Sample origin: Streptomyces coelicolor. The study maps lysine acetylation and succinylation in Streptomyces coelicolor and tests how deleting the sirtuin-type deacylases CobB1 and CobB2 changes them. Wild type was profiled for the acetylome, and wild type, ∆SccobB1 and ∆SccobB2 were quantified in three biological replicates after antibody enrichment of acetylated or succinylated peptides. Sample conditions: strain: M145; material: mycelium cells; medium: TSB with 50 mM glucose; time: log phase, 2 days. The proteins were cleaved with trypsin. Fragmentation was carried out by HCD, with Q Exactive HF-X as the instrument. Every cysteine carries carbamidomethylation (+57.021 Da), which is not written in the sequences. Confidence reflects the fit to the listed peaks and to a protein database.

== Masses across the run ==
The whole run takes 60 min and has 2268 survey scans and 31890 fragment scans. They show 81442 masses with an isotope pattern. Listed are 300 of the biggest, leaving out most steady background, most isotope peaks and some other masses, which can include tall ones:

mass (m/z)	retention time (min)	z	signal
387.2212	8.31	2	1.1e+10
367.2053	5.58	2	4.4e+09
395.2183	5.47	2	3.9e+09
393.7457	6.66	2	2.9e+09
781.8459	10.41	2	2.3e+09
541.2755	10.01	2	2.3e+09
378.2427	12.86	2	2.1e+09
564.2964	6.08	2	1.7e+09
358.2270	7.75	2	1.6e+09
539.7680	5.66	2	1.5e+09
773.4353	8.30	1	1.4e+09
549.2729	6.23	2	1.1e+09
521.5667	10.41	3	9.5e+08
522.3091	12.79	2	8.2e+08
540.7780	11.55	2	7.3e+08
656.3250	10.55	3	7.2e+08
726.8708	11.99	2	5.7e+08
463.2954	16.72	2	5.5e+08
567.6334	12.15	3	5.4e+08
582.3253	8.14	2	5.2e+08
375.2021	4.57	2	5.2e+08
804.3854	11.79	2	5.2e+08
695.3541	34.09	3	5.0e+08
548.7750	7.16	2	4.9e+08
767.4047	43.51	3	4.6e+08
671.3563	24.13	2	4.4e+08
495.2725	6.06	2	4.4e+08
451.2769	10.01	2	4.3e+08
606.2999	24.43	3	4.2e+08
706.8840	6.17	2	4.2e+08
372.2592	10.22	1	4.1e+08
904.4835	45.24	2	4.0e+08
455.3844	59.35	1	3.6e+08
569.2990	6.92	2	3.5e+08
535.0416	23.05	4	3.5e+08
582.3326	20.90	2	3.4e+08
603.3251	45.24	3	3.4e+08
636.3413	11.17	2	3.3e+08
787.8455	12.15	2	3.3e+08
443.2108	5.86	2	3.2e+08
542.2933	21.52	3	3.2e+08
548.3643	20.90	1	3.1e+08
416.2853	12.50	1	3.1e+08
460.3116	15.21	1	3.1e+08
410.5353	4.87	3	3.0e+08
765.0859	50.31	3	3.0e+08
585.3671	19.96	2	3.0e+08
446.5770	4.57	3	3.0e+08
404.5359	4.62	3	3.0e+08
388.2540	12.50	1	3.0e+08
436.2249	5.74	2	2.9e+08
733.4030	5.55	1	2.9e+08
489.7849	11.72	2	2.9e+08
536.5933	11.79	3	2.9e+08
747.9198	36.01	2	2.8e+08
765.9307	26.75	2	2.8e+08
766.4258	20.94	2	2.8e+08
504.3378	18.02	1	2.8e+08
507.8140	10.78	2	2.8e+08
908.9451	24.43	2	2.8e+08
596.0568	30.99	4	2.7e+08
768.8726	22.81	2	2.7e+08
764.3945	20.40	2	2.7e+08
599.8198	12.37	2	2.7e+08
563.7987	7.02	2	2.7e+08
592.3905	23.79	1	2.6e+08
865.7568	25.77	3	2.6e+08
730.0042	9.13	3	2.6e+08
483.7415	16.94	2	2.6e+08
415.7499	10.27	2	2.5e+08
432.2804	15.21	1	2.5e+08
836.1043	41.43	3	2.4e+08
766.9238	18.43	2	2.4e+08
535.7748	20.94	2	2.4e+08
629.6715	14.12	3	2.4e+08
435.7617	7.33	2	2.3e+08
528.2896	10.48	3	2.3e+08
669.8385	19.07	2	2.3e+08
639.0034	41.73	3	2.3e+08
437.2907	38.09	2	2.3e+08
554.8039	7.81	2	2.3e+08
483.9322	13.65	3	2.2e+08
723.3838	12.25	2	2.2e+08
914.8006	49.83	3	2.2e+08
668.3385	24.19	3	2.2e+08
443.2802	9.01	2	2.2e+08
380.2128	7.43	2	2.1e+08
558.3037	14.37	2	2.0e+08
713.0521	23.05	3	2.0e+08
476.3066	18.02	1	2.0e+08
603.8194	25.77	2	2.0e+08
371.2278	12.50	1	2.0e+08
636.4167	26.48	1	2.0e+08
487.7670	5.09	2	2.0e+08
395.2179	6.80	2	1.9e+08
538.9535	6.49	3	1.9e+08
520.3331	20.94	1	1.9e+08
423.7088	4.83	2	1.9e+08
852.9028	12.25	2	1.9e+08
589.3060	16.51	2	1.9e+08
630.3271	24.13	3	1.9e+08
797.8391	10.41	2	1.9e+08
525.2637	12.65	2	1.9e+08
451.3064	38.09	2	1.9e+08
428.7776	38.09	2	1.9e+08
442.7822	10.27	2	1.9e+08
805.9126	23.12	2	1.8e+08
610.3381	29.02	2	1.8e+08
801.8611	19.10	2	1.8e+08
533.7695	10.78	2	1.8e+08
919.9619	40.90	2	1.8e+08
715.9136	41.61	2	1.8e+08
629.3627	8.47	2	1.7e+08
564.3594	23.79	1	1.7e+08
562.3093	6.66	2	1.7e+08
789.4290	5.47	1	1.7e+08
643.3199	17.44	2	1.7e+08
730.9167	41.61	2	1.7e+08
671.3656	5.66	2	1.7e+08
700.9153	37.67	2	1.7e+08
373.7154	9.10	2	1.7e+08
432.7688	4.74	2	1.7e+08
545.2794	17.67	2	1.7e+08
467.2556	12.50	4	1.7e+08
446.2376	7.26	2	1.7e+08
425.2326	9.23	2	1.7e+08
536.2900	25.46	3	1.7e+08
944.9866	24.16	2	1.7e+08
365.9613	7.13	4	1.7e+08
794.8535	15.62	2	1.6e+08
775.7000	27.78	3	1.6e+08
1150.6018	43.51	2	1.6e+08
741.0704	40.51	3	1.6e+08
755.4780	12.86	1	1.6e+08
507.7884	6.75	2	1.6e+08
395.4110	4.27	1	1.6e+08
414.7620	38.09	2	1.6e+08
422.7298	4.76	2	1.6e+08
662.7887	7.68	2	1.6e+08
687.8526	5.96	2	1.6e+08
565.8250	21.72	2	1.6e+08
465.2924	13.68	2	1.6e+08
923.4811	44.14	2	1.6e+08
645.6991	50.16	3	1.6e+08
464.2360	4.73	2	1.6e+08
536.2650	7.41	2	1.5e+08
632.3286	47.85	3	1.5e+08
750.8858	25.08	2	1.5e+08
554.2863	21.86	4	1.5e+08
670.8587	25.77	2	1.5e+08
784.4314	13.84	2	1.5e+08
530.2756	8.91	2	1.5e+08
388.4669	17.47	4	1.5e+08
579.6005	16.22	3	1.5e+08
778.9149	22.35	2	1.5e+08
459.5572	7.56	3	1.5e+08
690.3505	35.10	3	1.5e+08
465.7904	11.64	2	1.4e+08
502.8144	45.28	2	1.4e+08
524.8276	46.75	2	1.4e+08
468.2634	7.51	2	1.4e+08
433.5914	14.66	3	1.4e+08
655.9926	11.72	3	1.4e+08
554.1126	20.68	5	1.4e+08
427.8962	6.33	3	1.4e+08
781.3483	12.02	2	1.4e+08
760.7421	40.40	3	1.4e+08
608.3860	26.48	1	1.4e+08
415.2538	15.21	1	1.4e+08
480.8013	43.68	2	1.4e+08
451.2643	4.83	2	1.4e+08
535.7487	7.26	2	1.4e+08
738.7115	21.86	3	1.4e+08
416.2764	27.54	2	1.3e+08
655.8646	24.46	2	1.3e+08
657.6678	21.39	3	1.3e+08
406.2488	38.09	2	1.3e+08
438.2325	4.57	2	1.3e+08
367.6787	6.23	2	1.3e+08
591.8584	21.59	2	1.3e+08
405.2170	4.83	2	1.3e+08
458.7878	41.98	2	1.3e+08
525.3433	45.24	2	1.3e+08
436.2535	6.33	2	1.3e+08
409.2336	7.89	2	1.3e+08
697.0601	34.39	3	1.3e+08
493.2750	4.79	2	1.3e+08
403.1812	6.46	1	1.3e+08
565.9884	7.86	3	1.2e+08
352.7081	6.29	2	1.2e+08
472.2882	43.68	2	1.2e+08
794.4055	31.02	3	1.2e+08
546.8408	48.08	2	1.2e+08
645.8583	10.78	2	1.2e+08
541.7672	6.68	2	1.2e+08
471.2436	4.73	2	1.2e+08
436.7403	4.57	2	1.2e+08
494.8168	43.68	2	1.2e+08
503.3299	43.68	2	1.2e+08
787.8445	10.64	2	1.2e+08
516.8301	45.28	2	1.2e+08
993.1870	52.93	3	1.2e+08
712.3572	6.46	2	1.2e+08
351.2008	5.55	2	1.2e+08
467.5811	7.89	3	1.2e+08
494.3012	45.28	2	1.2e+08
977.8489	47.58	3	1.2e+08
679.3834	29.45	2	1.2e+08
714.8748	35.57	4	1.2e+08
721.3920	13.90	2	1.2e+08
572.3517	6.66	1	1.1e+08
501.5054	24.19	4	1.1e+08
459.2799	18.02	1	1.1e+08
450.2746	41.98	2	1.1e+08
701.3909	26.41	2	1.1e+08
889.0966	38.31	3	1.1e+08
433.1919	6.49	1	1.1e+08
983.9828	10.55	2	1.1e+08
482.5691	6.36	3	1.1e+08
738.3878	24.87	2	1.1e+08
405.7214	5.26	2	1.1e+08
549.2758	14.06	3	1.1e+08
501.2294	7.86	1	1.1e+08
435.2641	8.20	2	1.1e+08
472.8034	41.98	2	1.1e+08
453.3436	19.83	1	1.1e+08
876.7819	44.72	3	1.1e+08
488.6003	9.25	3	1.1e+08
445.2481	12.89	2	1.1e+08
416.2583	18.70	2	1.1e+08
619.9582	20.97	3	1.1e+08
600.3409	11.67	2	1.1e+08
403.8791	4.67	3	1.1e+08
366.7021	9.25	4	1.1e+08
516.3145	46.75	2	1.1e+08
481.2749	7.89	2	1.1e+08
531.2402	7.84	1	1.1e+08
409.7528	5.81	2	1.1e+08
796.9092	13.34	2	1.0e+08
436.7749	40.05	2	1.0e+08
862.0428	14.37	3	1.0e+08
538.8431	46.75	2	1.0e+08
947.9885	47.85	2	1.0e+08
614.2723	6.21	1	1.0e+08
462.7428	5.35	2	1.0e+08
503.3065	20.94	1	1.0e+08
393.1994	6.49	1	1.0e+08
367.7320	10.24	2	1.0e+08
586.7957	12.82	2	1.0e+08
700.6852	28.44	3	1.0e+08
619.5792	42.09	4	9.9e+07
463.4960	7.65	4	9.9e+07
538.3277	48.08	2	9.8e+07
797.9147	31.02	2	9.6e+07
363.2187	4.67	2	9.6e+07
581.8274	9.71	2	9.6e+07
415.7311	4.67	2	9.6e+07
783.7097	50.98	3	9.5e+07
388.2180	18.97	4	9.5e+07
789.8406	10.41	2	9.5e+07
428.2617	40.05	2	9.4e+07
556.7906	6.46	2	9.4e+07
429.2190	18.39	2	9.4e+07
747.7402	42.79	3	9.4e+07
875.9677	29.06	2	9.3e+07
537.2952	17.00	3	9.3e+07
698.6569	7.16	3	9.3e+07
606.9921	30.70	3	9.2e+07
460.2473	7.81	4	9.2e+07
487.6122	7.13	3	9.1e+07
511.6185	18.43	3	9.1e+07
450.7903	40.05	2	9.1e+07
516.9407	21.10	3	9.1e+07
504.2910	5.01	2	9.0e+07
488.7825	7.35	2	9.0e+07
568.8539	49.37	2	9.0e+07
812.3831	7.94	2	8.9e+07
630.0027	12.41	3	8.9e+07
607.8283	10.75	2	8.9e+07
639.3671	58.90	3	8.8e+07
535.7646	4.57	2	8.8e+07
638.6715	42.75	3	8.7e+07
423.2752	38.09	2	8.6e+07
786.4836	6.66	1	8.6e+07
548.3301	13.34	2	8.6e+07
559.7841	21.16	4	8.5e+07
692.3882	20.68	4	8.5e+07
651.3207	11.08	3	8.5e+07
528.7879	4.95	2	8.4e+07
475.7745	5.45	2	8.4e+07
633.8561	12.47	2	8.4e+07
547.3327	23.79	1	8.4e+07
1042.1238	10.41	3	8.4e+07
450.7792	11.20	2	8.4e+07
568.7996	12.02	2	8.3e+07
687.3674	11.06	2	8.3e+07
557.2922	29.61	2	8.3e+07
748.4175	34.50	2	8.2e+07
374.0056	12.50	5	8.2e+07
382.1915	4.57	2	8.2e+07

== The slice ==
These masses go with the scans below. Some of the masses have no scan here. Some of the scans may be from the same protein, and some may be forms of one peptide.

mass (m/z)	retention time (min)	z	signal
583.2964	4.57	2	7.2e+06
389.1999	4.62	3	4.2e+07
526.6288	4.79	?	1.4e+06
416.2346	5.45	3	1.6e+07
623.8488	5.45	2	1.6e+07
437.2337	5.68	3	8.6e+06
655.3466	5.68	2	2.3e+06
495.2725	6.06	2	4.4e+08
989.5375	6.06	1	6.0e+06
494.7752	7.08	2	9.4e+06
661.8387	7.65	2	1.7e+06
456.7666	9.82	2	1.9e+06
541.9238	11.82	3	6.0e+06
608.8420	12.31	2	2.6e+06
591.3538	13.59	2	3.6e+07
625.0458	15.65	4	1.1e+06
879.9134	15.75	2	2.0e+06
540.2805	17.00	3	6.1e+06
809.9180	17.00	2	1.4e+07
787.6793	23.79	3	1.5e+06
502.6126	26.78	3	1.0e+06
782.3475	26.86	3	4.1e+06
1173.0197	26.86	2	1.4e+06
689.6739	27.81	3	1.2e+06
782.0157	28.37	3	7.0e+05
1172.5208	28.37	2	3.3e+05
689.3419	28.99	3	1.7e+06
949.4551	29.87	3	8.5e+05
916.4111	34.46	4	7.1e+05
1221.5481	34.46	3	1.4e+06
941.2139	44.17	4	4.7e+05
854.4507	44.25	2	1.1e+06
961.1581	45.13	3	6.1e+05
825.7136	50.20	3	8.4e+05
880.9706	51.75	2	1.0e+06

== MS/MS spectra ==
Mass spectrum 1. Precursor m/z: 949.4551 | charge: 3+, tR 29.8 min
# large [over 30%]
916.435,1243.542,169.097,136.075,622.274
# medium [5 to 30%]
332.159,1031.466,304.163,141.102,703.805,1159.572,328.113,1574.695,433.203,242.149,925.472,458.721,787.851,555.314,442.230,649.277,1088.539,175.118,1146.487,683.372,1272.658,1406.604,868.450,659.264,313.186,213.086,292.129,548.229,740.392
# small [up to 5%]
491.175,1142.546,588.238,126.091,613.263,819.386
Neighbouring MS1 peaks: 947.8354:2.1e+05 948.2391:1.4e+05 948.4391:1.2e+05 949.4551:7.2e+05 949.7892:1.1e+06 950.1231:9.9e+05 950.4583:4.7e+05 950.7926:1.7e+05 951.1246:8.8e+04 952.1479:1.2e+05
Possible peptides:
  AAVAELQGQGYALPAYPDDPK[Acetyl]TDEER 99%
Ion assignments: y1+ = 175.12 | y2+ = 304.16 | y3+ = 433.20 | y4+ = 548.23 | y5+ = 649.28 | y6+ = 819.39 | y7+ = 916.44 | y7++ = 458.72 | y8+ = 1031.47 | y9+ = 1146.49 | y10+ = 1243.54 | y10++ = 622.27 | y11+ = 1406.60 | y11++ = 703.81 | y13+ = 1574.70 | y13++ = 787.85 | b3+ = 242.15 | b4+ = 313.19 | b5+ = 442.23 | b6+ = 555.31 | b7+ = 683.37 | b8+ = 740.39 | b9+ = 868.45 | b10+ = 925.47 | b11+ = 1088.54 | b12+ = 1159.57 | b13+ = 1272.66 | b12-NH3+ = 1142.55 | internal PA-CO = 141.10 | internal PA = 169.10 | internal PD = 213.09 | internal GYA = 292.13 | internal PDD = 328.11 | internal PAY = 332.16 | internal YPDD = 491.18 | internal PAYPDD = 659.26 | imm K(ac)-NH3 = 126.09 | imm Y = 136.08

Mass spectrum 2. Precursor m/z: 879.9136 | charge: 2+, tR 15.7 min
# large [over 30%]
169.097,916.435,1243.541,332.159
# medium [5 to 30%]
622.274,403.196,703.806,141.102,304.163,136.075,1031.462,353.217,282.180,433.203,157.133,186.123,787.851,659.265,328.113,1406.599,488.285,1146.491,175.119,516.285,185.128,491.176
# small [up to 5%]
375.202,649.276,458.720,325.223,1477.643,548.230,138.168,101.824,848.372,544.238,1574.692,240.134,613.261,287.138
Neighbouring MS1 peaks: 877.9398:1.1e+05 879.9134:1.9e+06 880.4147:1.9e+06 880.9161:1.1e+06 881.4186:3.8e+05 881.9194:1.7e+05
Relative to scan 1, the neutral mass is about 1087.53 Da lighter. Recurring here: that scan's y8+, y9+, y10+, y10++, y11+, y11++, y13+ and y13++. Shifted by that mass: scan 1's b13+ to 185.13 (b2+ here).
Possible peptides:
  ALPAYPDDPK[Acetyl]TDEER 99%
Ion assignments: y1+ = 175.12 | y2+ = 304.16 | y3+ = 433.20 | y4+ = 548.23 | y5+ = 649.28 | y7+ = 916.44 | y7++ = 458.72 | y8+ = 1031.46 | y9+ = 1146.49 | y10+ = 1243.54 | y10++ = 622.27 | y11+ = 1406.60 | y11++ = 703.81 | y12+ = 1477.64 | y13+ = 1574.69 | y13++ = 787.85 | b2+ = 185.13 | b3+ = 282.18 | b4+ = 353.22 | b5+ = 516.29 | y2-NH3+ = 287.14 | a2+ = 157.13 | a4+ = 325.22 | a5+ = 488.29 | internal PA-CO = 141.10 | internal PA = 169.10 | internal PDD = 328.11 | internal PAY = 332.16 | internal YPDD = 491.18 | internal PAYPD = 544.24 | internal PAYPDD = 659.27 | imm Y = 136.08

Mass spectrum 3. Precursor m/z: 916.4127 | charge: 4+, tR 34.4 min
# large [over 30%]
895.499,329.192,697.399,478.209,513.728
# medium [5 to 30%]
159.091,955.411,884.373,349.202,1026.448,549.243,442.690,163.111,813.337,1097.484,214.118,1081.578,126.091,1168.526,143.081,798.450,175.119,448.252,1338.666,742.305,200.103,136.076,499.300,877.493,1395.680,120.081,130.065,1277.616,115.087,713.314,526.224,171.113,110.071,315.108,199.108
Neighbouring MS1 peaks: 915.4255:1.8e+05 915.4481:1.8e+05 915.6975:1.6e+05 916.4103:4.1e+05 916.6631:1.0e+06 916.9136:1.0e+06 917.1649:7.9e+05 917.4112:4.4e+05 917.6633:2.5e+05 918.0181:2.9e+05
Possible peptides:
  STHAESEAAAAAAQEGVDYFCTGPCWPTPTK[Acetyl]PGR 99%
Ion assignments: y1+ = 175.12 | y3+ = 329.19 | y4+ = 499.30 | y6+ = 697.40 | y6++ = 349.20 | y7+ = 798.45 | y8+ = 895.50 | y8++ = 448.25 | y9+ = 1081.58 | y11+ = 1338.67 | y12+ = 1395.68 | b5+ = 526.22 | b7+ = 742.31 | b8+ = 813.34 | b9+ = 884.37 | b9++ = 442.69 | b10+ = 955.41 | b10++ = 478.21 | b11+ = 1026.45 | b11++ = 513.73 | b12+ = 1097.48 | b12++ = 549.24 | b13+ = 1168.53 | b15++ = 713.31 | y8-H2O+ = 877.49 | internal AA-CO = 115.09 | internal AA = 143.08 | internal PT-CO = 171.11 | internal PT = 199.11 | internal AQ = 200.10 | internal AAA = 214.12 | imm H = 110.07 | imm F = 120.08 | imm K(ac)-NH3 = 126.09 | imm Y = 136.08 | imm W = 159.09

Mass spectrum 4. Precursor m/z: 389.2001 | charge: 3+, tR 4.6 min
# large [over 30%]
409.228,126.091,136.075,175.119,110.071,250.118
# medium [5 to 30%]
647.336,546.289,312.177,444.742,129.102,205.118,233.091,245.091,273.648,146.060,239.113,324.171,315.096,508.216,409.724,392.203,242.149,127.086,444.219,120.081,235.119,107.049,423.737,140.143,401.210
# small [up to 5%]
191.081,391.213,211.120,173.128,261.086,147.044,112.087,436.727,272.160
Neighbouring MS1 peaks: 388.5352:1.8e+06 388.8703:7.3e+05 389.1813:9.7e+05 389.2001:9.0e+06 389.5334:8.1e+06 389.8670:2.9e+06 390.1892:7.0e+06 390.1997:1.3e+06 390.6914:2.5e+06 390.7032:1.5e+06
Possible peptides:
  NYAK[Acetyl]THPHR 99%
Ion assignments: y1+ = 175.12 | y2+ = 312.18 | y3+ = 409.23 | y3++ = 205.12 | y4+ = 546.29 | y4++ = 273.65 | y5+ = 647.34 | y5++ = 324.17 | y7++ = 444.74 | y3-NH3+ = 392.20 | b2-NH3+ = 261.09 | a2+ = 250.12 | internal TH-CO = 211.12 | internal HP = 235.12 | internal TH = 239.11 | internal AK[Acetyl] = 242.15 | internal K[Acetyl]T = 272.16 | imm H = 110.07 | imm R-NH3 = 112.09 | imm K(ac)-NH3 = 126.09 | imm Y = 136.08

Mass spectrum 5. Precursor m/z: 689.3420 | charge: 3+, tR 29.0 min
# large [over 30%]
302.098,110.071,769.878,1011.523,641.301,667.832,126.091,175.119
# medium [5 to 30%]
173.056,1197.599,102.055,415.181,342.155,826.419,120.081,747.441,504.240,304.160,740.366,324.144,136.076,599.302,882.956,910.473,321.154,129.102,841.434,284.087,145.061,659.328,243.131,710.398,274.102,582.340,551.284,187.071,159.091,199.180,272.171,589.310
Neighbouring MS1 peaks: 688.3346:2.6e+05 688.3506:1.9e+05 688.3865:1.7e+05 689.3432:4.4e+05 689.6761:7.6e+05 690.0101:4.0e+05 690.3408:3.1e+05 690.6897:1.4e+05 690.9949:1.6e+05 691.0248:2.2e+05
Possible peptides:
  DGELIGFHWTK[Acetyl]VHAEER 99%
Ion assignments: y1+ = 175.12 | y2+ = 304.16 | y4+ = 504.24 | y5+ = 641.30 | y5++ = 321.15 | y6+ = 740.37 | y7+ = 910.47 | y8+ = 1011.52 | y9+ = 1197.60 | y9++ = 599.30 | y10++ = 667.83 | y12++ = 769.88 | y13++ = 826.42 | y14++ = 882.96 | b2+ = 173.06 | b3+ = 302.10 | b4+ = 415.18 | b3-H2O+ = 284.09 | a2+ = 145.06 | a3+ = 274.10 | internal GE = 187.07 | internal EL = 243.13 | internal HW = 324.14 | internal GFH = 342.16 | imm E = 102.06 | imm H = 110.07 | imm F = 120.08 | imm K(ac)-NH3 = 126.09 | imm W = 159.09

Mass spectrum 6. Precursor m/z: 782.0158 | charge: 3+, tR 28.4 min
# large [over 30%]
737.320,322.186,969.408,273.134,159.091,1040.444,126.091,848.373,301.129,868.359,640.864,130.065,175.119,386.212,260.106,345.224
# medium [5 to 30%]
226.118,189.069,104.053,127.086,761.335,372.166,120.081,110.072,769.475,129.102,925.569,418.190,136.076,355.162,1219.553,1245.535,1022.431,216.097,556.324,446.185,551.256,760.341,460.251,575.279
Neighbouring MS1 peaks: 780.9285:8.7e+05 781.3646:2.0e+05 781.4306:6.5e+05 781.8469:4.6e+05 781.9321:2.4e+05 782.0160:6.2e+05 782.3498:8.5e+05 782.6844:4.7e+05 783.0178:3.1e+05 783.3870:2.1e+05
Possible peptides:
  MGAWTGESK[Acetyl]TNVATMGENDFR 99%
Ion assignments: y1+ = 175.12 | y2+ = 322.19 | y4+ = 551.26 | y6+ = 737.32 | y7+ = 868.36 | y8+ = 969.41 | y9+ = 1040.44 | b2+ = 189.07 | b3+ = 260.11 | b4+ = 446.19 | y9-H2O+ = 1022.43 | a4+ = 418.19 | internal TN = 216.10 | imm M = 104.05 | imm F = 120.08 | imm K(ac)-NH3 = 126.09 | imm W = 159.09

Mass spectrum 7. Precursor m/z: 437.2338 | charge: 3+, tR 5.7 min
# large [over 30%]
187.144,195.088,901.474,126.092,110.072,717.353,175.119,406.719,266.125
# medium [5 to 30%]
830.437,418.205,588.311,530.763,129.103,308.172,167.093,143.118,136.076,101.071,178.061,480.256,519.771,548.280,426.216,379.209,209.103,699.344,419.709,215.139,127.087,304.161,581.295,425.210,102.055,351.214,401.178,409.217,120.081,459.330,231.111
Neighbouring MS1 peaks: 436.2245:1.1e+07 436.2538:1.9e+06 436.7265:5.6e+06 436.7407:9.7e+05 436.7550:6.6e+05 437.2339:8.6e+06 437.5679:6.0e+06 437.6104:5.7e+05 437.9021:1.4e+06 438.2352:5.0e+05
Possible peptides:
  TLGHAIEK[Acetyl]NER 99%
Ion assignments: y1+ = 175.12 | y2+ = 304.16 | y3+ = 418.21 | y4+ = 588.31 | y5+ = 717.35 | y6+ = 830.44 | y7+ = 901.47 | y8++ = 519.77 | y9++ = 548.28 | b2+ = 215.14 | b4+ = 409.22 | b5+ = 480.26 | y3-NH3+ = 401.18 | y5-H2O+ = 699.34 | y6-H2O++ = 406.72 | a2+ = 187.14 | internal GH-CO = 167.09 | internal GH = 195.09 | internal HA = 209.10 | internal GHA = 266.13 | internal LGH = 308.17 | internal LGHA = 379.21 | imm E = 102.06 | imm H = 110.07 | imm K(ac)-NH3 = 126.09 | imm K(ac) = 143.12

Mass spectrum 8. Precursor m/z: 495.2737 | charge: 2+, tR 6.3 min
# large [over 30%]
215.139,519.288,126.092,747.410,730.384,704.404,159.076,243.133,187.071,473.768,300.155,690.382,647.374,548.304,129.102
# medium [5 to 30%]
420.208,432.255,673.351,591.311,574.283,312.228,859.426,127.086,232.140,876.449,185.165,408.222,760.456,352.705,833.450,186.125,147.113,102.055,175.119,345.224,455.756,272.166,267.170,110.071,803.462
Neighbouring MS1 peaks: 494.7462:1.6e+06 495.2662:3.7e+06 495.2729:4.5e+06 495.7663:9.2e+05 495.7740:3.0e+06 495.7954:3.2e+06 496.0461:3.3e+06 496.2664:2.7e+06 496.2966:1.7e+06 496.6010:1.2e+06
Possible peptides:
  LEGK[Carbamyl]SSLGR 90%
Ion assignments: y1+ = 175.12 | y2+ = 232.14 | y3+ = 345.22 | y4+ = 432.26 | y5+ = 519.29 | y6+ = 690.38 | y7+ = 747.41 | y8+ = 876.45 | b2+ = 243.13 | b3+ = 300.16 | y7-NH3+ = 730.38 | y8-NH3+ = 859.43 | a2+ = 215.14 | internal EG-CO = 159.08 | internal EG = 187.07 | imm E = 102.06

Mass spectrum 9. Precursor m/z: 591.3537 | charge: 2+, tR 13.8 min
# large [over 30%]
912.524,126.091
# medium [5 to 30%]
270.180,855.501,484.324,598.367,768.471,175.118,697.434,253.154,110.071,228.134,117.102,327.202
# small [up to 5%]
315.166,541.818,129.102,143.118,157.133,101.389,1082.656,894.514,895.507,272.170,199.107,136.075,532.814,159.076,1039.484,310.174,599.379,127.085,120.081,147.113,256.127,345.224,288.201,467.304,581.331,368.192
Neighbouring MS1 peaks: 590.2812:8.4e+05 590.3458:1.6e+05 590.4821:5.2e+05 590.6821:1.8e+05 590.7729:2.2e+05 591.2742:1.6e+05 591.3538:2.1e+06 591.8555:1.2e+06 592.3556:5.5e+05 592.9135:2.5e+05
Possible peptides:
  VK[Acetyl]GSAVNPVLR 99%
Ion assignments: y1+ = 175.12 | y2+ = 288.20 | y4+ = 484.32 | y5+ = 598.37 | y6+ = 697.43 | y7+ = 768.47 | y8+ = 855.50 | y9+ = 912.52 | y10++ = 541.82 | b2+ = 270.18 | b3+ = 327.20 | y10-H2O++ = 532.81 | b2-NH3+ = 253.15 | b3-NH3+ = 310.17 | internal SA = 159.08 | internal K[Acetyl]G = 228.13 | internal K[Acetyl]GS = 315.17 | imm K(ac)-NH3 = 126.09 | imm K(ac) = 143.12

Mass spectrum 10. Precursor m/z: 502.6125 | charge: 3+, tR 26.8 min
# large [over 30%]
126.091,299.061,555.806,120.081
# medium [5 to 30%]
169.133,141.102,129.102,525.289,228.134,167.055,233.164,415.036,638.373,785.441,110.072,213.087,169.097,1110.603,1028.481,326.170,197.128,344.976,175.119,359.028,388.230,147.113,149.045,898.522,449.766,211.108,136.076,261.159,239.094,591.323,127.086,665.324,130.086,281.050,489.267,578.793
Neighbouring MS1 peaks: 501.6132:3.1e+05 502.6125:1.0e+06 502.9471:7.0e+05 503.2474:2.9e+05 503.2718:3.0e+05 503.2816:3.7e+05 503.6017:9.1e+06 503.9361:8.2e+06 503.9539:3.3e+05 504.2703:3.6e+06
Possible peptides:
  GK[Acetyl]PAPDLFLHAAAR 99%
Ion assignments: y1+ = 175.12 | y4+ = 388.23 | y5+ = 525.29 | y6+ = 638.37 | y7+ = 785.44 | y8+ = 898.52 | y8++ = 449.77 | y10+ = 1110.60 | y10++ = 555.81 | y11++ = 591.32 | b2+ = 228.13 | b2-NH3+ = 211.11 | internal PDL = 326.17 | internal DLFL = 489.27 | imm H = 110.07 | imm F = 120.08 | imm K(ac)-NH3 = 126.09

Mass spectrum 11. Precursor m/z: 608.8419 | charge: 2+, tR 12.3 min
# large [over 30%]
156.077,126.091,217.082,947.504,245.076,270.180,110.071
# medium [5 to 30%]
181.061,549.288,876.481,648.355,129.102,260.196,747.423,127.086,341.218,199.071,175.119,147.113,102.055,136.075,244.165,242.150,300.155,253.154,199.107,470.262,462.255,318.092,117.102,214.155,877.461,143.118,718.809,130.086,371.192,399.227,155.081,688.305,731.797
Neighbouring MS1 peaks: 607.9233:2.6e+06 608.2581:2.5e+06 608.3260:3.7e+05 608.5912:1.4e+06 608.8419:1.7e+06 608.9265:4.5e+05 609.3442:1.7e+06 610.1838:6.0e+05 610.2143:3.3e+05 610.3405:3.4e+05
Possible peptides:
  VK[Acetyl]AEVVSSDLK 99%
Ion assignments: y1+ = 147.11 | y2+ = 260.20 | y4+ = 462.26 | y5+ = 549.29 | y6+ = 648.36 | y7+ = 747.42 | y9+ = 947.50 | b2+ = 270.18 | b3+ = 341.22 | b4+ = 470.26 | y1-H2O+ = 129.10 | y1-NH3+ = 130.09 | b2-NH3+ = 253.15 | internal AEV = 300.16 | internal K[Acetyl]AE = 371.19 | internal AEVV = 399.23 | imm E = 102.06 | imm K(ac)-NH3 = 126.09 | imm K(ac) = 143.12

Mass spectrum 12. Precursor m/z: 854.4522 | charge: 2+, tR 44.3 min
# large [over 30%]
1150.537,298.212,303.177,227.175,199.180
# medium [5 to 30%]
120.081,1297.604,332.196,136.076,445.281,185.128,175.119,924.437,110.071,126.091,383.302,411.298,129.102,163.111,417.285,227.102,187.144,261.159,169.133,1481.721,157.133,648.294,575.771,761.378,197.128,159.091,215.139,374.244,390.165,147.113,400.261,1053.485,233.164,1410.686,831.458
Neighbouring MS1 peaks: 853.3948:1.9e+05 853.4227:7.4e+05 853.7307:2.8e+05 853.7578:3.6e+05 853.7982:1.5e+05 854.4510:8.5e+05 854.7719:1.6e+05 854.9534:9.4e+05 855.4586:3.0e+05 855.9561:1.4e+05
Possible peptides:
  IIALFPEYLTEDQR 99%
Ion assignments: y1+ = 175.12 | y2+ = 303.18 | y5+ = 648.29 | y6+ = 761.38 | y7+ = 924.44 | y8+ = 1053.49 | y9+ = 1150.54 | y9++ = 575.77 | y10+ = 1297.60 | y11+ = 1410.69 | y12+ = 1481.72 | b2+ = 227.18 | b3+ = 298.21 | b4+ = 411.30 | a2+ = 199.18 | a4+ = 383.30 | internal IA-CO = 157.13 | internal IA = 185.13 | internal LT-CO = 187.14 | internal LT-H2O = 197.13 | internal LT = 215.14 | internal PE = 227.10 | internal LF-CO = 233.16 | internal LF = 261.16 | internal ALF = 332.20 | internal PEY = 390.17 | internal IALF = 445.28 | imm F = 120.08 | imm Y = 136.08

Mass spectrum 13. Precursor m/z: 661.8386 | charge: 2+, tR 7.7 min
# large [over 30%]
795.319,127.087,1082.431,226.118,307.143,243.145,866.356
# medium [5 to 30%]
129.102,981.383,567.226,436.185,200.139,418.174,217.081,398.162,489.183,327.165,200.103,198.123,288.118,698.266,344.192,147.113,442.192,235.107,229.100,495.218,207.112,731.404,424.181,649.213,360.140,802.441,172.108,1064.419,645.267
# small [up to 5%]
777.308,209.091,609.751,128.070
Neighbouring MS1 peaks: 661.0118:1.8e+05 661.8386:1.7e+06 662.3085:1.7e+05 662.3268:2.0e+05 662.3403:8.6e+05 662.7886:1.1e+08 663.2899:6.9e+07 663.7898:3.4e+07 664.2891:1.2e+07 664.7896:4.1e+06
Possible peptides:
  AYASQAGVAVETR 90%
Ion assignments: y7+ = 731.40 | y8+ = 802.44 | b2+ = 235.11 | a2+ = 207.11

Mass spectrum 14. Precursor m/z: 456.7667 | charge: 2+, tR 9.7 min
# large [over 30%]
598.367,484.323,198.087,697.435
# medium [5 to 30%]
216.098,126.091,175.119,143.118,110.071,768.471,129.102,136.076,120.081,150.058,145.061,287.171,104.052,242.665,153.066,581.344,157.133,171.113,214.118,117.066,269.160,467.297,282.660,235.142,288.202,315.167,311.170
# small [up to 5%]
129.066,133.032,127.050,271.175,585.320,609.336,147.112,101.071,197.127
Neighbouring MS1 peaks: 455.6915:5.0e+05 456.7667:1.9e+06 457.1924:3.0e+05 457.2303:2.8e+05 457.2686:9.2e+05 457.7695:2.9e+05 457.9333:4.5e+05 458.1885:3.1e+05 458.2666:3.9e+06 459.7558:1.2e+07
Relative to scan 9, this peptide measures about 269.17 Da lighter. Shared peaks include scan 9's y1+, y2+, y4+, y5+, y6+ and y7+.
Possible peptides:
  GSAVNPVLR 99%
Ion assignments: y1+ = 175.12 | y2+ = 288.20 | y4+ = 484.32 | y4++ = 242.67 | y5+ = 598.37 | y6+ = 697.44 | y7+ = 768.47 | b2+ = 145.06 | b3+ = 216.10 | b4+ = 315.17 | y2-NH3+ = 271.18 | y4-NH3+ = 467.30 | y5-NH3+ = 581.34 | b2-H2O+ = 127.05 | b3-H2O+ = 198.09 | a2+ = 117.07 | a4+ = 287.17 | internal AV-CO = 143.12 | internal AV = 171.11 | internal PV = 197.13 | internal VN = 214.12 | internal VNP = 311.17

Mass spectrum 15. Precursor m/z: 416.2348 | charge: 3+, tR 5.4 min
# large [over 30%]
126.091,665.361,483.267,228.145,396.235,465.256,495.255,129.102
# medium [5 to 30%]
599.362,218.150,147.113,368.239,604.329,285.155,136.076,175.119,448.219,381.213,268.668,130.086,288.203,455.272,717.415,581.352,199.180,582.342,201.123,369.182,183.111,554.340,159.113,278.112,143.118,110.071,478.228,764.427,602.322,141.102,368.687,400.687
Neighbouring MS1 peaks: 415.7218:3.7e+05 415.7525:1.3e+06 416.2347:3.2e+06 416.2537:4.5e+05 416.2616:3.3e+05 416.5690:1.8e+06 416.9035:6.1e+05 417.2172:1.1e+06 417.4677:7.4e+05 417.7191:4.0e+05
Possible peptides:
  RAPASVK[Acetyl]NYAK 99%
Ion assignments: y1+ = 147.11 | y2+ = 218.15 | y3+ = 381.21 | y4+ = 495.26 | y5+ = 665.36 | y6+ = 764.43 | b2+ = 228.15 | b4+ = 396.24 | b5+ = 483.27 | y1-H2O+ = 129.10 | y1-NH3+ = 130.09 | y2-NH3+ = 201.12 | y4-NH3+ = 478.23 | b5-H2O+ = 465.26 | a4+ = 368.24 | a5+ = 455.27 | internal NY = 278.11 | internal K[Acetyl]N = 285.16 | internal K[Acetyl]NY = 448.22 | imm K(ac)-NH3 = 126.09 | imm Y = 136.08 | imm K(ac) = 143.12

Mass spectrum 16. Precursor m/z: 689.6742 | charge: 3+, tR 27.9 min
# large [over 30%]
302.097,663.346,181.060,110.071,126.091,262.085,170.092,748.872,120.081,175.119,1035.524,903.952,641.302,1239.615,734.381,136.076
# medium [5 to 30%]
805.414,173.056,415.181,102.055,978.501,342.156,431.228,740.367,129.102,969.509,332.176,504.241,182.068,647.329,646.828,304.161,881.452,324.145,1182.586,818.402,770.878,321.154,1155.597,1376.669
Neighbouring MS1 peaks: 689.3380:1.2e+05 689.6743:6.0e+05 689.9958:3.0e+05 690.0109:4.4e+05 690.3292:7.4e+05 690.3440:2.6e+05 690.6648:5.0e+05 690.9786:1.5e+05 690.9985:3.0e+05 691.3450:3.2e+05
Possible peptides: no reliable match

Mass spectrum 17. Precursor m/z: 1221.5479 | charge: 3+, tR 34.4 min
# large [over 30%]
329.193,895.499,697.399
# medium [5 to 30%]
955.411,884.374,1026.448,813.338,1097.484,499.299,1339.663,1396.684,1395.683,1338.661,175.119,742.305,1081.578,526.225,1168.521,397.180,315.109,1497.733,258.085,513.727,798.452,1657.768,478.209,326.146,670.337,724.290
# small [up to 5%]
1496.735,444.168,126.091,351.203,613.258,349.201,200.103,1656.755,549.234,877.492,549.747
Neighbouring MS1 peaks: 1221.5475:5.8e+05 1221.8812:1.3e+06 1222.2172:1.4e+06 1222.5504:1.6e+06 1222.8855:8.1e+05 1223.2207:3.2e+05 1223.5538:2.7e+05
Same neutral mass as scan 3, in a different charge state and at about the same time. Recurring here: that scan's y4+, y6+, y6++, y7+, y8+, y9+, y11+ and y12+.
Possible peptides:
  STHAESEAAAAAAQEGVDYFCTGPCWPTPTK[Acetyl]PGR 99%
Ion assignments: y1+ = 175.12 | y3+ = 329.19 | y4+ = 499.30 | y6+ = 697.40 | y6++ = 349.20 | y7+ = 798.45 | y8+ = 895.50 | y9+ = 1081.58 | y11+ = 1338.66 | y12+ = 1395.68 | y13+ = 1496.74 | y14+ = 1656.76 | b3+ = 326.15 | b4+ = 397.18 | b5+ = 526.23 | b6+ = 613.26 | b7+ = 742.31 | b8+ = 813.34 | b9+ = 884.37 | b10+ = 955.41 | b10++ = 478.21 | b11+ = 1026.45 | b11++ = 513.73 | b12+ = 1097.48 | b13+ = 1168.52 | y8-H2O+ = 877.49 | b7-H2O+ = 724.29 | internal AQ = 200.10 | internal PCW = 444.17 | imm K(ac)-NH3 = 126.09 | y11+ iso1 = 1339.66 | y12+ iso1 = 1396.68 | y13+ iso1 = 1497.73 | y14+ iso1 = 1657.77

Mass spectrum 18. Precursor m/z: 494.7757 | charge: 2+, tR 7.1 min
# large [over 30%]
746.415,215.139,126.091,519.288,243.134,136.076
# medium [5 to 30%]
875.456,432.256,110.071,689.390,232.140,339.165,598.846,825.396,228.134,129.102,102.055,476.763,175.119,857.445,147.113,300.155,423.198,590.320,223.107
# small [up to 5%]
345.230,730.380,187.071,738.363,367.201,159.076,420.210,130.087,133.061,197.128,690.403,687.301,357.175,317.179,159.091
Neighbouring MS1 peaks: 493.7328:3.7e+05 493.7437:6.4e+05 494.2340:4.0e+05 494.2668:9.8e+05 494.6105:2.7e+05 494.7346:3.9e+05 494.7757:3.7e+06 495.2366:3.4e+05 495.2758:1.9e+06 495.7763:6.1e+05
Relative to scan 8, the neutral mass is about 1.00 Da lighter. Shared peaks include scan 8's b2+, b3+, y1+, y2+, y4+ and y5+. Moved by the same mass: that scan's y6+ to 689.39, y7+ to 746.42, y8+ to 875.46.
Possible peptides:
  LEGK[Acetyl]SSLGR 99%
Ion assignments: y1+ = 175.12 | y2+ = 232.14 | y4+ = 432.26 | y5+ = 519.29 | y6+ = 689.39 | y7+ = 746.42 | y8+ = 875.46 | b2+ = 243.13 | b3+ = 300.16 | y8-H2O+ = 857.45 | a2+ = 215.14 | internal EG-CO = 159.08 | internal EG = 187.07 | internal GK[Acetyl] = 228.13 | internal EGK[Acetyl]-H2O = 339.17 | internal EGK[Acetyl] = 357.18 | imm E = 102.06 | imm K(ac)-NH3 = 126.09

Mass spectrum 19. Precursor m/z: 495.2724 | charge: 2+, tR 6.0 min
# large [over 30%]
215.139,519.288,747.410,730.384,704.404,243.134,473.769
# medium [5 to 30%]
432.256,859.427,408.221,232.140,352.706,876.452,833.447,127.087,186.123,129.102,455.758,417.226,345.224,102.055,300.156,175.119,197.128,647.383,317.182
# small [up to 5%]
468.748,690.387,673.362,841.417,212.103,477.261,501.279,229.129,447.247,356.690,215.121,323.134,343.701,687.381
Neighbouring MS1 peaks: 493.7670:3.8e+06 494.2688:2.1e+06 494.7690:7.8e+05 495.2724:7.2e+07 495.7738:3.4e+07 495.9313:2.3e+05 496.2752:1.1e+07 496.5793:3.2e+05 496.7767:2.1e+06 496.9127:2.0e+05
Same precursor as scan 8 and at about the same time. Shared peaks include that scan's y1+, y2+, y3+, y4+, y5+, y6+, y7+ and y8+.
Possible peptides:
  LEGK[Carbamyl]SSLGR 90%
Ion assignments: y1+ = 175.12 | y2+ = 232.14 | y3+ = 345.22 | y4+ = 432.26 | y5+ = 519.29 | y6+ = 690.39 | y7+ = 747.41 | y8+ = 876.45 | b2+ = 243.13 | b3+ = 300.16 | y5-H2O+ = 501.28 | y6-NH3+ = 673.36 | y7-NH3+ = 730.38 | y8-NH3+ = 859.43 | a2+ = 215.14 | internal GK[Carbamyl] = 229.13 | imm E = 102.06

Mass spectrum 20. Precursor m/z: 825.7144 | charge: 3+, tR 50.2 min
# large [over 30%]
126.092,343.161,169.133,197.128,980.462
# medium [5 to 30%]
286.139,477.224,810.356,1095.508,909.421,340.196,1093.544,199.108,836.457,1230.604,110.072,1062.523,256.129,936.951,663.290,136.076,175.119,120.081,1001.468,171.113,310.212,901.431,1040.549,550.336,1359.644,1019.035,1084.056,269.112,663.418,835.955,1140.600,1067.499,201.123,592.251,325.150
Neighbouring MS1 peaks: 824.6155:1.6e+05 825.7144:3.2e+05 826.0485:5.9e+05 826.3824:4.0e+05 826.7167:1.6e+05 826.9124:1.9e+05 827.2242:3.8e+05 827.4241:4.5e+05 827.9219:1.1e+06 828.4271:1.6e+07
Possible peptides:
  DK[Acetyl]GMEAAEELEHLAVFADACAR 99%
Ion assignments: y1+ = 175.12 | y4+ = 477.22 | y5+ = 592.25 | y6+ = 663.29 | y7+ = 810.36 | y8+ = 909.42 | y9+ = 980.46 | y10+ = 1093.54 | y11+ = 1230.60 | y12+ = 1359.64 | y16++ = 901.43 | y17++ = 936.95 | y18++ = 1001.47 | y20++ = 1095.51 | b2+ = 286.14 | b3+ = 343.16 | b2-NH3+ = 269.11 | b3-H2O+ = 325.15 | internal AV = 171.11 | imm H = 110.07 | imm F = 120.08 | imm K(ac)-NH3 = 126.09

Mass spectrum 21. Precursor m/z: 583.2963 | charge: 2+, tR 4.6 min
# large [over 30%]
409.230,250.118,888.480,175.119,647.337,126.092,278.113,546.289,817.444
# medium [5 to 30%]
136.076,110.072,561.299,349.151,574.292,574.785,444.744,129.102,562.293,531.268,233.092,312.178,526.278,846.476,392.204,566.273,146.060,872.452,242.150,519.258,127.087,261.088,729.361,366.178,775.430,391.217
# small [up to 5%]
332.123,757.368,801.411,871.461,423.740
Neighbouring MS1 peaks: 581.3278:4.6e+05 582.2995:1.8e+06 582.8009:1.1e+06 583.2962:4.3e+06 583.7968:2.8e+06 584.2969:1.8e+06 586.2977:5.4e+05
The same neutral mass as scan 4, in a different charge state and at about the same time. Recurring here: scan 4's y1+, y2+, y3+, y4+, y5+ and y7++.
Possible peptides:
  NYAK[Acetyl]THPHR 99%
Ion assignments: y1+ = 175.12 | y2+ = 312.18 | y3+ = 409.23 | y4+ = 546.29 | y5+ = 647.34 | y6+ = 817.44 | y7+ = 888.48 | y7++ = 444.74 | y8++ = 526.28 | b2+ = 278.11 | b3+ = 349.15 | b4+ = 519.26 | b6+ = 757.37 | y3-H2O+ = 391.22 | y3-NH3+ = 392.20 | y7-NH3+ = 871.46 | b2-NH3+ = 261.09 | b3-NH3+ = 332.12 | a2+ = 250.12 | precursor-H2O++ = 574.29 | precursor-NH3++ = 574.79 | internal AK[Acetyl] = 242.15 | imm H = 110.07 | imm K(ac)-NH3 = 126.09 | imm Y = 136.08

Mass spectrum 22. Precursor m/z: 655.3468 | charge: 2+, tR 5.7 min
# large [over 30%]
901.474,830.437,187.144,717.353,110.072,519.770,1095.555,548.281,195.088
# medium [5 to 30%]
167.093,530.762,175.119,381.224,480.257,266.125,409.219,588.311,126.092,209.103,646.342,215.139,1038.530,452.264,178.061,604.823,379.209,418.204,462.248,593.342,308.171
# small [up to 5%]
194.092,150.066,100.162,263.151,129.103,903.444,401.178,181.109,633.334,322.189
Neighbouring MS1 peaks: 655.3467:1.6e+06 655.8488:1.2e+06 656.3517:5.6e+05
The same neutral mass as scan 7, at another charge and at about the same time. The peaks in common include that scan's y1+, y3+, y4+, y5+, y6+, y7+, y8++ and y9++.
Possible peptides:
  TLGHAIEK[Acetyl]NER 99%
Ion assignments: y1+ = 175.12 | y3+ = 418.20 | y4+ = 588.31 | y5+ = 717.35 | y6+ = 830.44 | y7+ = 901.47 | y8+ = 1038.53 | y8++ = 519.77 | y9+ = 1095.56 | y9++ = 548.28 | y10++ = 604.82 | b2+ = 215.14 | b4+ = 409.22 | b5+ = 480.26 | b6+ = 593.34 | y3-NH3+ = 401.18 | b5-H2O+ = 462.25 | a2+ = 187.14 | a4+ = 381.22 | a5+ = 452.26 | precursor-H2O++ = 646.34 | internal GH-CO = 167.09 | internal HA-CO = 181.11 | internal GH = 195.09 | internal HA = 209.10 | internal GHA = 266.13 | internal LGH = 308.17 | internal HAI = 322.19 | internal LGHA = 379.21 | imm H = 110.07 | imm K(ac)-NH3 = 126.09

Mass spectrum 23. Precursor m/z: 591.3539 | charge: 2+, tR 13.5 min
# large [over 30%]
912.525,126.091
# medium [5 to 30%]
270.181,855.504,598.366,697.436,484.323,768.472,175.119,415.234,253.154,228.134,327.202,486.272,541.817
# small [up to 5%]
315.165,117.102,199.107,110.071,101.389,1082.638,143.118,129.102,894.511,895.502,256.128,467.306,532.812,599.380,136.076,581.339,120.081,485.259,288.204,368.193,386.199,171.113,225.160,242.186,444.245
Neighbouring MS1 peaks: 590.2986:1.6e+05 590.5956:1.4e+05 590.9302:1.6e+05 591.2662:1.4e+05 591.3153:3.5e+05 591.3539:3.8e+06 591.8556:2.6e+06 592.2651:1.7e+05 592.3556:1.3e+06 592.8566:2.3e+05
The same precursor as scan 9 and at about the same time. Shared peaks include that scan's y2+, y4+, y5+, y6+, y7+, y8+, y9+ and y10++.
Possible peptides:
  VK[Acetyl]GSAVNPVLR 99%
Ion assignments: y1+ = 175.12 | y2+ = 288.20 | y4+ = 484.32 | y5+ = 598.37 | y6+ = 697.44 | y7+ = 768.47 | y8+ = 855.50 | y9+ = 912.53 | y10+ = 1082.64 | y10++ = 541.82 | b2+ = 270.18 | b3+ = 327.20 | b9+ = 894.51 | y5-NH3+ = 581.34 | y9-NH3+ = 895.50 | y10-H2O++ = 532.81 | b2-NH3+ = 253.15 | a2+ = 242.19 | internal AV = 171.11 | internal K[Acetyl]G = 228.13 | internal K[Acetyl]GS = 315.17 | imm K(ac)-NH3 = 126.09 | imm K(ac) = 143.12

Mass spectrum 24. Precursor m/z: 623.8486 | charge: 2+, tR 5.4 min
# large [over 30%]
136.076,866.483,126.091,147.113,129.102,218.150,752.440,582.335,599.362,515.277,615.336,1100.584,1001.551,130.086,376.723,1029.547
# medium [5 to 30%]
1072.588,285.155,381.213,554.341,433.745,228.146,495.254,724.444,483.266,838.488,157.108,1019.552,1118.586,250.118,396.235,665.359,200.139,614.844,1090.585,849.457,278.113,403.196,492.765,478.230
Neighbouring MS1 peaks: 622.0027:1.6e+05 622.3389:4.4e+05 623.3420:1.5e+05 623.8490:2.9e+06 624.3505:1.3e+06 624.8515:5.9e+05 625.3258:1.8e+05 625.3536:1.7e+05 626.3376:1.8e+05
The same neutral mass as scan 15, at another charge and at about the same time. Shared peaks include that scan's b2+, b4+, b5+, y1+, y2+, y3+, y4+ and y5+.
Possible peptides:
  RAPASVK[Acetyl]NYAK 99%
Ion assignments: y1+ = 147.11 | y2+ = 218.15 | y3+ = 381.21 | y4+ = 495.25 | y5+ = 665.36 | y9+ = 1019.55 | y10+ = 1090.59 | b2+ = 228.15 | b4+ = 396.24 | b5+ = 483.27 | b6+ = 582.34 | b7+ = 752.44 | b7++ = 376.72 | b8+ = 866.48 | b8++ = 433.75 | b9+ = 1029.55 | b9++ = 515.28 | b10+ = 1100.58 | y1-H2O+ = 129.10 | y1-NH3+ = 130.09 | y2-H2O+ = 200.14 | y4-NH3+ = 478.23 | b8-NH3+ = 849.46 | a6+ = 554.34 | a7+ = 724.44 | a8+ = 838.49 | a9+ = 1001.55 | a10+ = 1072.59 | precursor-H2O++ = 614.84 | precursor-NH3++ = 615.34 | internal NY-CO = 250.12 | internal NY = 278.11 | internal K[Acetyl]N = 285.16 | imm K(ac)-NH3 = 126.09 | imm Y = 136.08

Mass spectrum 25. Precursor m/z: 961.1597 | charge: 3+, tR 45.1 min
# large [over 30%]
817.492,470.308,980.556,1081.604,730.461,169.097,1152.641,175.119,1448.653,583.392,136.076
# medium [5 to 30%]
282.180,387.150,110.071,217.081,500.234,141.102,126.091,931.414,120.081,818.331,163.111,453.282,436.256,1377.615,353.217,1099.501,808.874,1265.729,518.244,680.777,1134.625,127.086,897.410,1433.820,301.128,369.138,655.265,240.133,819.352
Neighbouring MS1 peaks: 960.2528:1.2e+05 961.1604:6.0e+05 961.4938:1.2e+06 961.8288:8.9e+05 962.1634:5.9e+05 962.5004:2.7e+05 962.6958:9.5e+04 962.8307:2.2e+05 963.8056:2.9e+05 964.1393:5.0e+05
Possible peptides:
  TDSTIIYTHTDEAPALATYSFLPVVR 99%
Ion assignments: y1+ = 175.12 | y4+ = 470.31 | y5+ = 583.39 | y6+ = 730.46 | y7+ = 817.49 | y8+ = 980.56 | y9+ = 1081.60 | y10+ = 1152.64 | y11+ = 1265.73 | y13+ = 1433.82 | b2+ = 217.08 | b5+ = 518.24 | b12+ = 1377.62 | b13+ = 1448.65 | b15++ = 808.87 | y4-NH3+ = 453.28 | y10-H2O+ = 1134.63 | b4-H2O+ = 387.15 | b5-H2O+ = 500.23 | internal AP-CO = 141.10 | internal AP = 169.10 | internal APA = 240.13 | internal PAL = 282.18 | internal APAL = 353.22 | imm H = 110.07 | imm F = 120.08 | imm Y = 136.08

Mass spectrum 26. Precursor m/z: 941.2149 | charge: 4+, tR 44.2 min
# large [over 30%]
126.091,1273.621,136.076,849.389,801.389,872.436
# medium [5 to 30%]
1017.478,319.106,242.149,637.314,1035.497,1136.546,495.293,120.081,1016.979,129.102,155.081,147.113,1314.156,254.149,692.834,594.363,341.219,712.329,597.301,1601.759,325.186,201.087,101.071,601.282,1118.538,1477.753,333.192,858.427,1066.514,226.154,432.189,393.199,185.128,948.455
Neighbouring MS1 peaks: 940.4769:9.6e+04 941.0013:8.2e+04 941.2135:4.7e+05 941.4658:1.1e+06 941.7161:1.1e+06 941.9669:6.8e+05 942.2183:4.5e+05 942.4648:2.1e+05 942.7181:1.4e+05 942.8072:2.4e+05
Possible peptides:
  DKEDLSLAYTPGVAK[Acetyl]VCSAIAEQPDLVHDYTWK 90%
Ion assignments: y1+ = 147.11 | y2+ = 333.19 | y4+ = 597.30 | y5+ = 712.33 | y6+ = 849.39 | y7+ = 948.46 | y10+ = 1273.62 | y10++ = 637.31 | y13+ = 1601.76 | y17++ = 1016.98 | y18++ = 1066.51 | b5+ = 601.28 | b8+ = 872.44 | b9+ = 1035.50 | b10+ = 1136.55 | y1-H2O+ = 129.10 | y11-NH3++ = 692.83 | b10-H2O+ = 1118.54 | internal PG = 155.08 | internal LA = 185.13 | internal AE = 201.09 | internal AK[Acetyl] = 242.15 | internal PGV = 254.15 | internal CSA = 319.11 | internal PGVA = 325.19 | internal VAK[Acetyl] = 341.22 | internal CSAI = 432.19 | internal PGVAK[Acetyl] = 495.29 | internal PGVAK[Acetyl]V = 594.36 | imm Q = 101.07 | imm K(ac)-NH3 = 126.09 | imm Y = 136.08 | y17++ iso1 = 1017.48

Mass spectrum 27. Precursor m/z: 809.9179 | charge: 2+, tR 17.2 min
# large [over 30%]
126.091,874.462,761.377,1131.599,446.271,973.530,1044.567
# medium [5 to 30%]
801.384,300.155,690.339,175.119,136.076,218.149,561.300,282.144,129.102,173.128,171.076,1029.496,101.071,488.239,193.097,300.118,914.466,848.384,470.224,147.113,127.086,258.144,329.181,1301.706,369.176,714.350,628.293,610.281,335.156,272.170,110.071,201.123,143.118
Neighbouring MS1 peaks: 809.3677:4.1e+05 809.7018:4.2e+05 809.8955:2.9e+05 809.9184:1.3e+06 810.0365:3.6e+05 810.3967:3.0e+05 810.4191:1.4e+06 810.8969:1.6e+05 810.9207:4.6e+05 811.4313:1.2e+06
Possible peptides:
  STEK[Acetyl]SAVIAEDGTLR 99%
Ion assignments: y1+ = 175.12 | y4+ = 446.27 | y5+ = 561.30 | y6+ = 690.34 | y7+ = 761.38 | y8+ = 874.46 | y9+ = 973.53 | y10+ = 1044.57 | y11+ = 1131.60 | y12+ = 1301.71 | b4+ = 488.24 | b2-H2O+ = 171.08 | b3-H2O+ = 300.12 | b4-H2O+ = 470.22 | b6-H2O+ = 628.29 | b14-NH3++ = 714.35 | internal K[Acetyl]S = 258.14 | internal EK[Acetyl]-H2O = 282.14 | internal EK[Acetyl] = 300.16 | internal K[Acetyl]SA = 329.18 | imm K(ac)-NH3 = 126.09 | imm K(ac) = 143.12

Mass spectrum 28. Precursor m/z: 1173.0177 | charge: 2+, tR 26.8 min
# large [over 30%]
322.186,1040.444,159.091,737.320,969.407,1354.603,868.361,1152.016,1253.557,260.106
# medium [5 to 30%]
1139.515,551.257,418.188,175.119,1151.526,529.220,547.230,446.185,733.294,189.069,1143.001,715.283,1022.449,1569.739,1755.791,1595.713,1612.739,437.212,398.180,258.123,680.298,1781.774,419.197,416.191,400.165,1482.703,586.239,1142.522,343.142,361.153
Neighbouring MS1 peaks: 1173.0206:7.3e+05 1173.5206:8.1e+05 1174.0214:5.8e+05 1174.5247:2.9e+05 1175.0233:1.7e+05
Relative to scan 6, the neutral mass is about 1.00 Da heavier. Recurring here: scan 6's b4+, y1+, y2+, y4+, y6+, y7+, y8+ and y9+.
Possible peptides:
  MGAWTGESK[Carbamyl]TNVATMGENDFR 90%
Ion assignments: y1+ = 175.12 | y2+ = 322.19 | y3+ = 437.21 | y4+ = 551.26 | y5+ = 680.30 | y6+ = 737.32 | y7+ = 868.36 | y8+ = 969.41 | y9+ = 1040.44 | y10+ = 1139.52 | y11+ = 1253.56 | y12+ = 1354.60 | y14+ = 1612.74 | b2+ = 189.07 | b3+ = 260.11 | b4+ = 446.19 | b5+ = 547.23 | b7+ = 733.29 | y14-NH3+ = 1595.71 | y16-NH3+ = 1781.77 | b5-H2O+ = 529.22 | b6-H2O+ = 586.24 | b7-H2O+ = 715.28 | a4+ = 418.19 | internal AW = 258.12 | internal ATMG = 361.15 | internal GAWT = 416.19 | imm W = 159.09

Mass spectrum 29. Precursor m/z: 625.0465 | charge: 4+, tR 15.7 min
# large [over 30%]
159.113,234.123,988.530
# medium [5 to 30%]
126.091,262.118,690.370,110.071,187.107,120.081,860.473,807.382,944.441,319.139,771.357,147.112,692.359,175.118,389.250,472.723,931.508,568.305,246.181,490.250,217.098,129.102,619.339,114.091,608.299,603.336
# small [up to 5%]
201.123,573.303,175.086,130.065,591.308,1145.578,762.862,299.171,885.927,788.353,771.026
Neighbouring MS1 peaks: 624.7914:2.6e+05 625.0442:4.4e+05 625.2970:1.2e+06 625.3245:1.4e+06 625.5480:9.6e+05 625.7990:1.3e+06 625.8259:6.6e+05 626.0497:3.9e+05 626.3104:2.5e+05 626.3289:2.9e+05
Possible peptides: no peptide assigned

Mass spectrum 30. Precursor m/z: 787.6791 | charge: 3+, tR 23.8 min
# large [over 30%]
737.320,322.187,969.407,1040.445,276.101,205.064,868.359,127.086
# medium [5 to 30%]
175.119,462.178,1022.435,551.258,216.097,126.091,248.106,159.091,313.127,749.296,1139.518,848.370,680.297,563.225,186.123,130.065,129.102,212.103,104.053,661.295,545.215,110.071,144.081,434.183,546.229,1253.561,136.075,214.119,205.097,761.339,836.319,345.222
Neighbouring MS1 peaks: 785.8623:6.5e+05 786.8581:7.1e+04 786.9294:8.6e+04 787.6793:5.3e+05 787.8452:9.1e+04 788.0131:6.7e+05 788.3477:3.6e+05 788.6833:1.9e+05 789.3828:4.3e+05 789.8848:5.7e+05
Possible peptides: no confident match

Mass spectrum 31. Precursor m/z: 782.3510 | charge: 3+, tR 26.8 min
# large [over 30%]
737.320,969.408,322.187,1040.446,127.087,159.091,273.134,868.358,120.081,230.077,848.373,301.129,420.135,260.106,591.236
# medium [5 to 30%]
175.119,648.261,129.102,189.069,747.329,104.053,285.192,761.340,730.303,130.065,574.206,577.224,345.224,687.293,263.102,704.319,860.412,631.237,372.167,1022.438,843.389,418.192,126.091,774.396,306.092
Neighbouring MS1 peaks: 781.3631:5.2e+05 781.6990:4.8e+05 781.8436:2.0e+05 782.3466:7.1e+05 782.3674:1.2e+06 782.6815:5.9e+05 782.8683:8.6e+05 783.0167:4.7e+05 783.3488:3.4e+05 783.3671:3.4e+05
Possible peptides:
  MGAWTGESK[Acetyl]TNVATMGENDFR selected as M+1 90%
Ion assignments: y1+ = 175.12 | y2+ = 322.19 | y6+ = 737.32 | y7+ = 868.36 | y8+ = 969.41 | y9+ = 1040.45 | b2+ = 189.07 | b3+ = 260.11 | y9-H2O+ = 1022.44 | internal ND = 230.08 | internal DF = 263.10 | imm M = 104.05 | imm F = 120.08 | imm K(ac)-NH3 = 126.09 | imm W = 159.09

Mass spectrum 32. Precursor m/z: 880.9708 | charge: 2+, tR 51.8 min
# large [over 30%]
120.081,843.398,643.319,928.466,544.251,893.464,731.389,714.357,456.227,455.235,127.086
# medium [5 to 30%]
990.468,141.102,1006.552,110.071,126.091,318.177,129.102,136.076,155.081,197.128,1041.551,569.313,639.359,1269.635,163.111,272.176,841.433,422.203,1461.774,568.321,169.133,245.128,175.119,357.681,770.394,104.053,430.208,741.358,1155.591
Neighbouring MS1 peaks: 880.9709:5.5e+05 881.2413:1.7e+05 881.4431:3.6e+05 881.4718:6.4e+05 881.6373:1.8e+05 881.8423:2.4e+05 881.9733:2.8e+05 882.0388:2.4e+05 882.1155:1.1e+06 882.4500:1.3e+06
Possible peptides:
  LWPGMK[Acetyl]IGQLCLFR 75%
  none of these 25%
Ion assignments: y1+ = 175.12 | y7+ = 893.46 | y8+ = 1006.55 | y12+ = 1461.77 | y12++ = 731.39 | a2+ = 272.18 | internal PGMK[Acetyl] = 456.23 | internal PGMK[Acetyl]I = 569.31 | imm M = 104.05 | imm F = 120.08 | imm K(ac)-NH3 = 126.09

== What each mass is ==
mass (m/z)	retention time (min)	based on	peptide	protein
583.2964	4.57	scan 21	NYAK[Acetyl]THPHR	idh
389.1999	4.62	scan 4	NYAK[Acetyl]THPHR	idh
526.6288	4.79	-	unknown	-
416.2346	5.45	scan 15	RAPASVK[Acetyl]NYAK	idh
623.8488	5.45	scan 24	RAPASVK[Acetyl]NYAK	idh
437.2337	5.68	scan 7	TLGHAIEK[Acetyl]NER	aroB
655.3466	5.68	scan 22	TLGHAIEK[Acetyl]NER	aroB
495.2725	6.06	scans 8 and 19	LEGK[Carbamyl]SSLGR	dcd
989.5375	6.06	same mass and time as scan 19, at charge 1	LEGK[Carbamyl]SSLGR	dcd
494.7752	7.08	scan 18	LEGK[Acetyl]SSLGR	dcd
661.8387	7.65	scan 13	AYASQAGVAVETR	idh
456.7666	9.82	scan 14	GSAVNPVLR	idh
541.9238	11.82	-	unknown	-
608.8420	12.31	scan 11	VK[Acetyl]AEVVSSDLK	aroB
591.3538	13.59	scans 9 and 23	VK[Acetyl]GSAVNPVLR	idh
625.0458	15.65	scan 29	unknown	-
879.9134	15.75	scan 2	ALPAYPDDPK[Acetyl]TDEER	idh
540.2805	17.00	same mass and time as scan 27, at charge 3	STEK[Acetyl]SAVIAEDGTLR	idh
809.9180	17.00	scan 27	STEK[Acetyl]SAVIAEDGTLR	idh
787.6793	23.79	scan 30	unknown	-
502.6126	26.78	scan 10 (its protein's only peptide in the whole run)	GK[Acetyl]PAPDLFLHAAAR	Hydrolase (Q9WX01) (rests on one peptide)
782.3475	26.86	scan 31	MGAWTGESK[Acetyl]TNVATMGENDFR selected as M+1	idh
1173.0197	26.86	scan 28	MGAWTGESK[Carbamyl]TNVATMGENDFR	idh
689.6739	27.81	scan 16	unknown	-
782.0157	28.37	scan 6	MGAWTGESK[Acetyl]TNVATMGENDFR	idh
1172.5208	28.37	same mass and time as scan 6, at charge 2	MGAWTGESK[Acetyl]TNVATMGENDFR	idh
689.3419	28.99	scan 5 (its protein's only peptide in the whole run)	DGELIGFHWTK[Acetyl]VHAEER	mshD (rests on one peptide)
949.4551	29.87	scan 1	AAVAELQGQGYALPAYPDDPK[Acetyl]TDEER	idh
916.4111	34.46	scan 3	STHAESEAAAAAAQEGVDYFCTGPCWPTPTK[Acetyl]PGR	thiE
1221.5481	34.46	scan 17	STHAESEAAAAAAQEGVDYFCTGPCWPTPTK[Acetyl]PGR	thiE
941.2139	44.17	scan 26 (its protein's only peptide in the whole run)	DKEDLSLAYTPGVAK[Acetyl]VCSAIAEQPDLVHDYTWK	Malate oxidoreductase (Q9F3K4) (rests on one peptide)
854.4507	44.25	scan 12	IIALFPEYLTEDQR	idh
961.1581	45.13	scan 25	TDSTIIYTHTDEAPALATYSFLPVVR	idh
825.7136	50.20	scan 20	DK[Acetyl]GMEAAEELEHLAVFADACAR	thiE
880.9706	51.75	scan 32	LWPGMK[Acetyl]IGQLCLFR (uncertain)	dcd, if the peptide is right

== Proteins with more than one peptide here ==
- Scans 1, 2, 4, 6, 9, 12, 13, 14, 15, 21, 23, 24, 25, 27, 28 and 31: 11 peptides of Isocitrate dehydrogenase [NADP] (idh, Q9KZF3). These scans cover residues 2-40, 48-61, 95-120, 129-139 and 146-197 of its 739 residues.
- Scans 3, 17 and 20: 2 peptides of Thiamine-phosphate synthase (thiE, Q9S2V2). These scans cover residues 50-71 and 118-151 of its 223 residues.
- Scans 7, 11 and 22: 2 peptides of 3-dehydroquinate synthase (aroB, Q9KXQ6). These scans cover residues 229-239 and 252-262 of its 363 residues.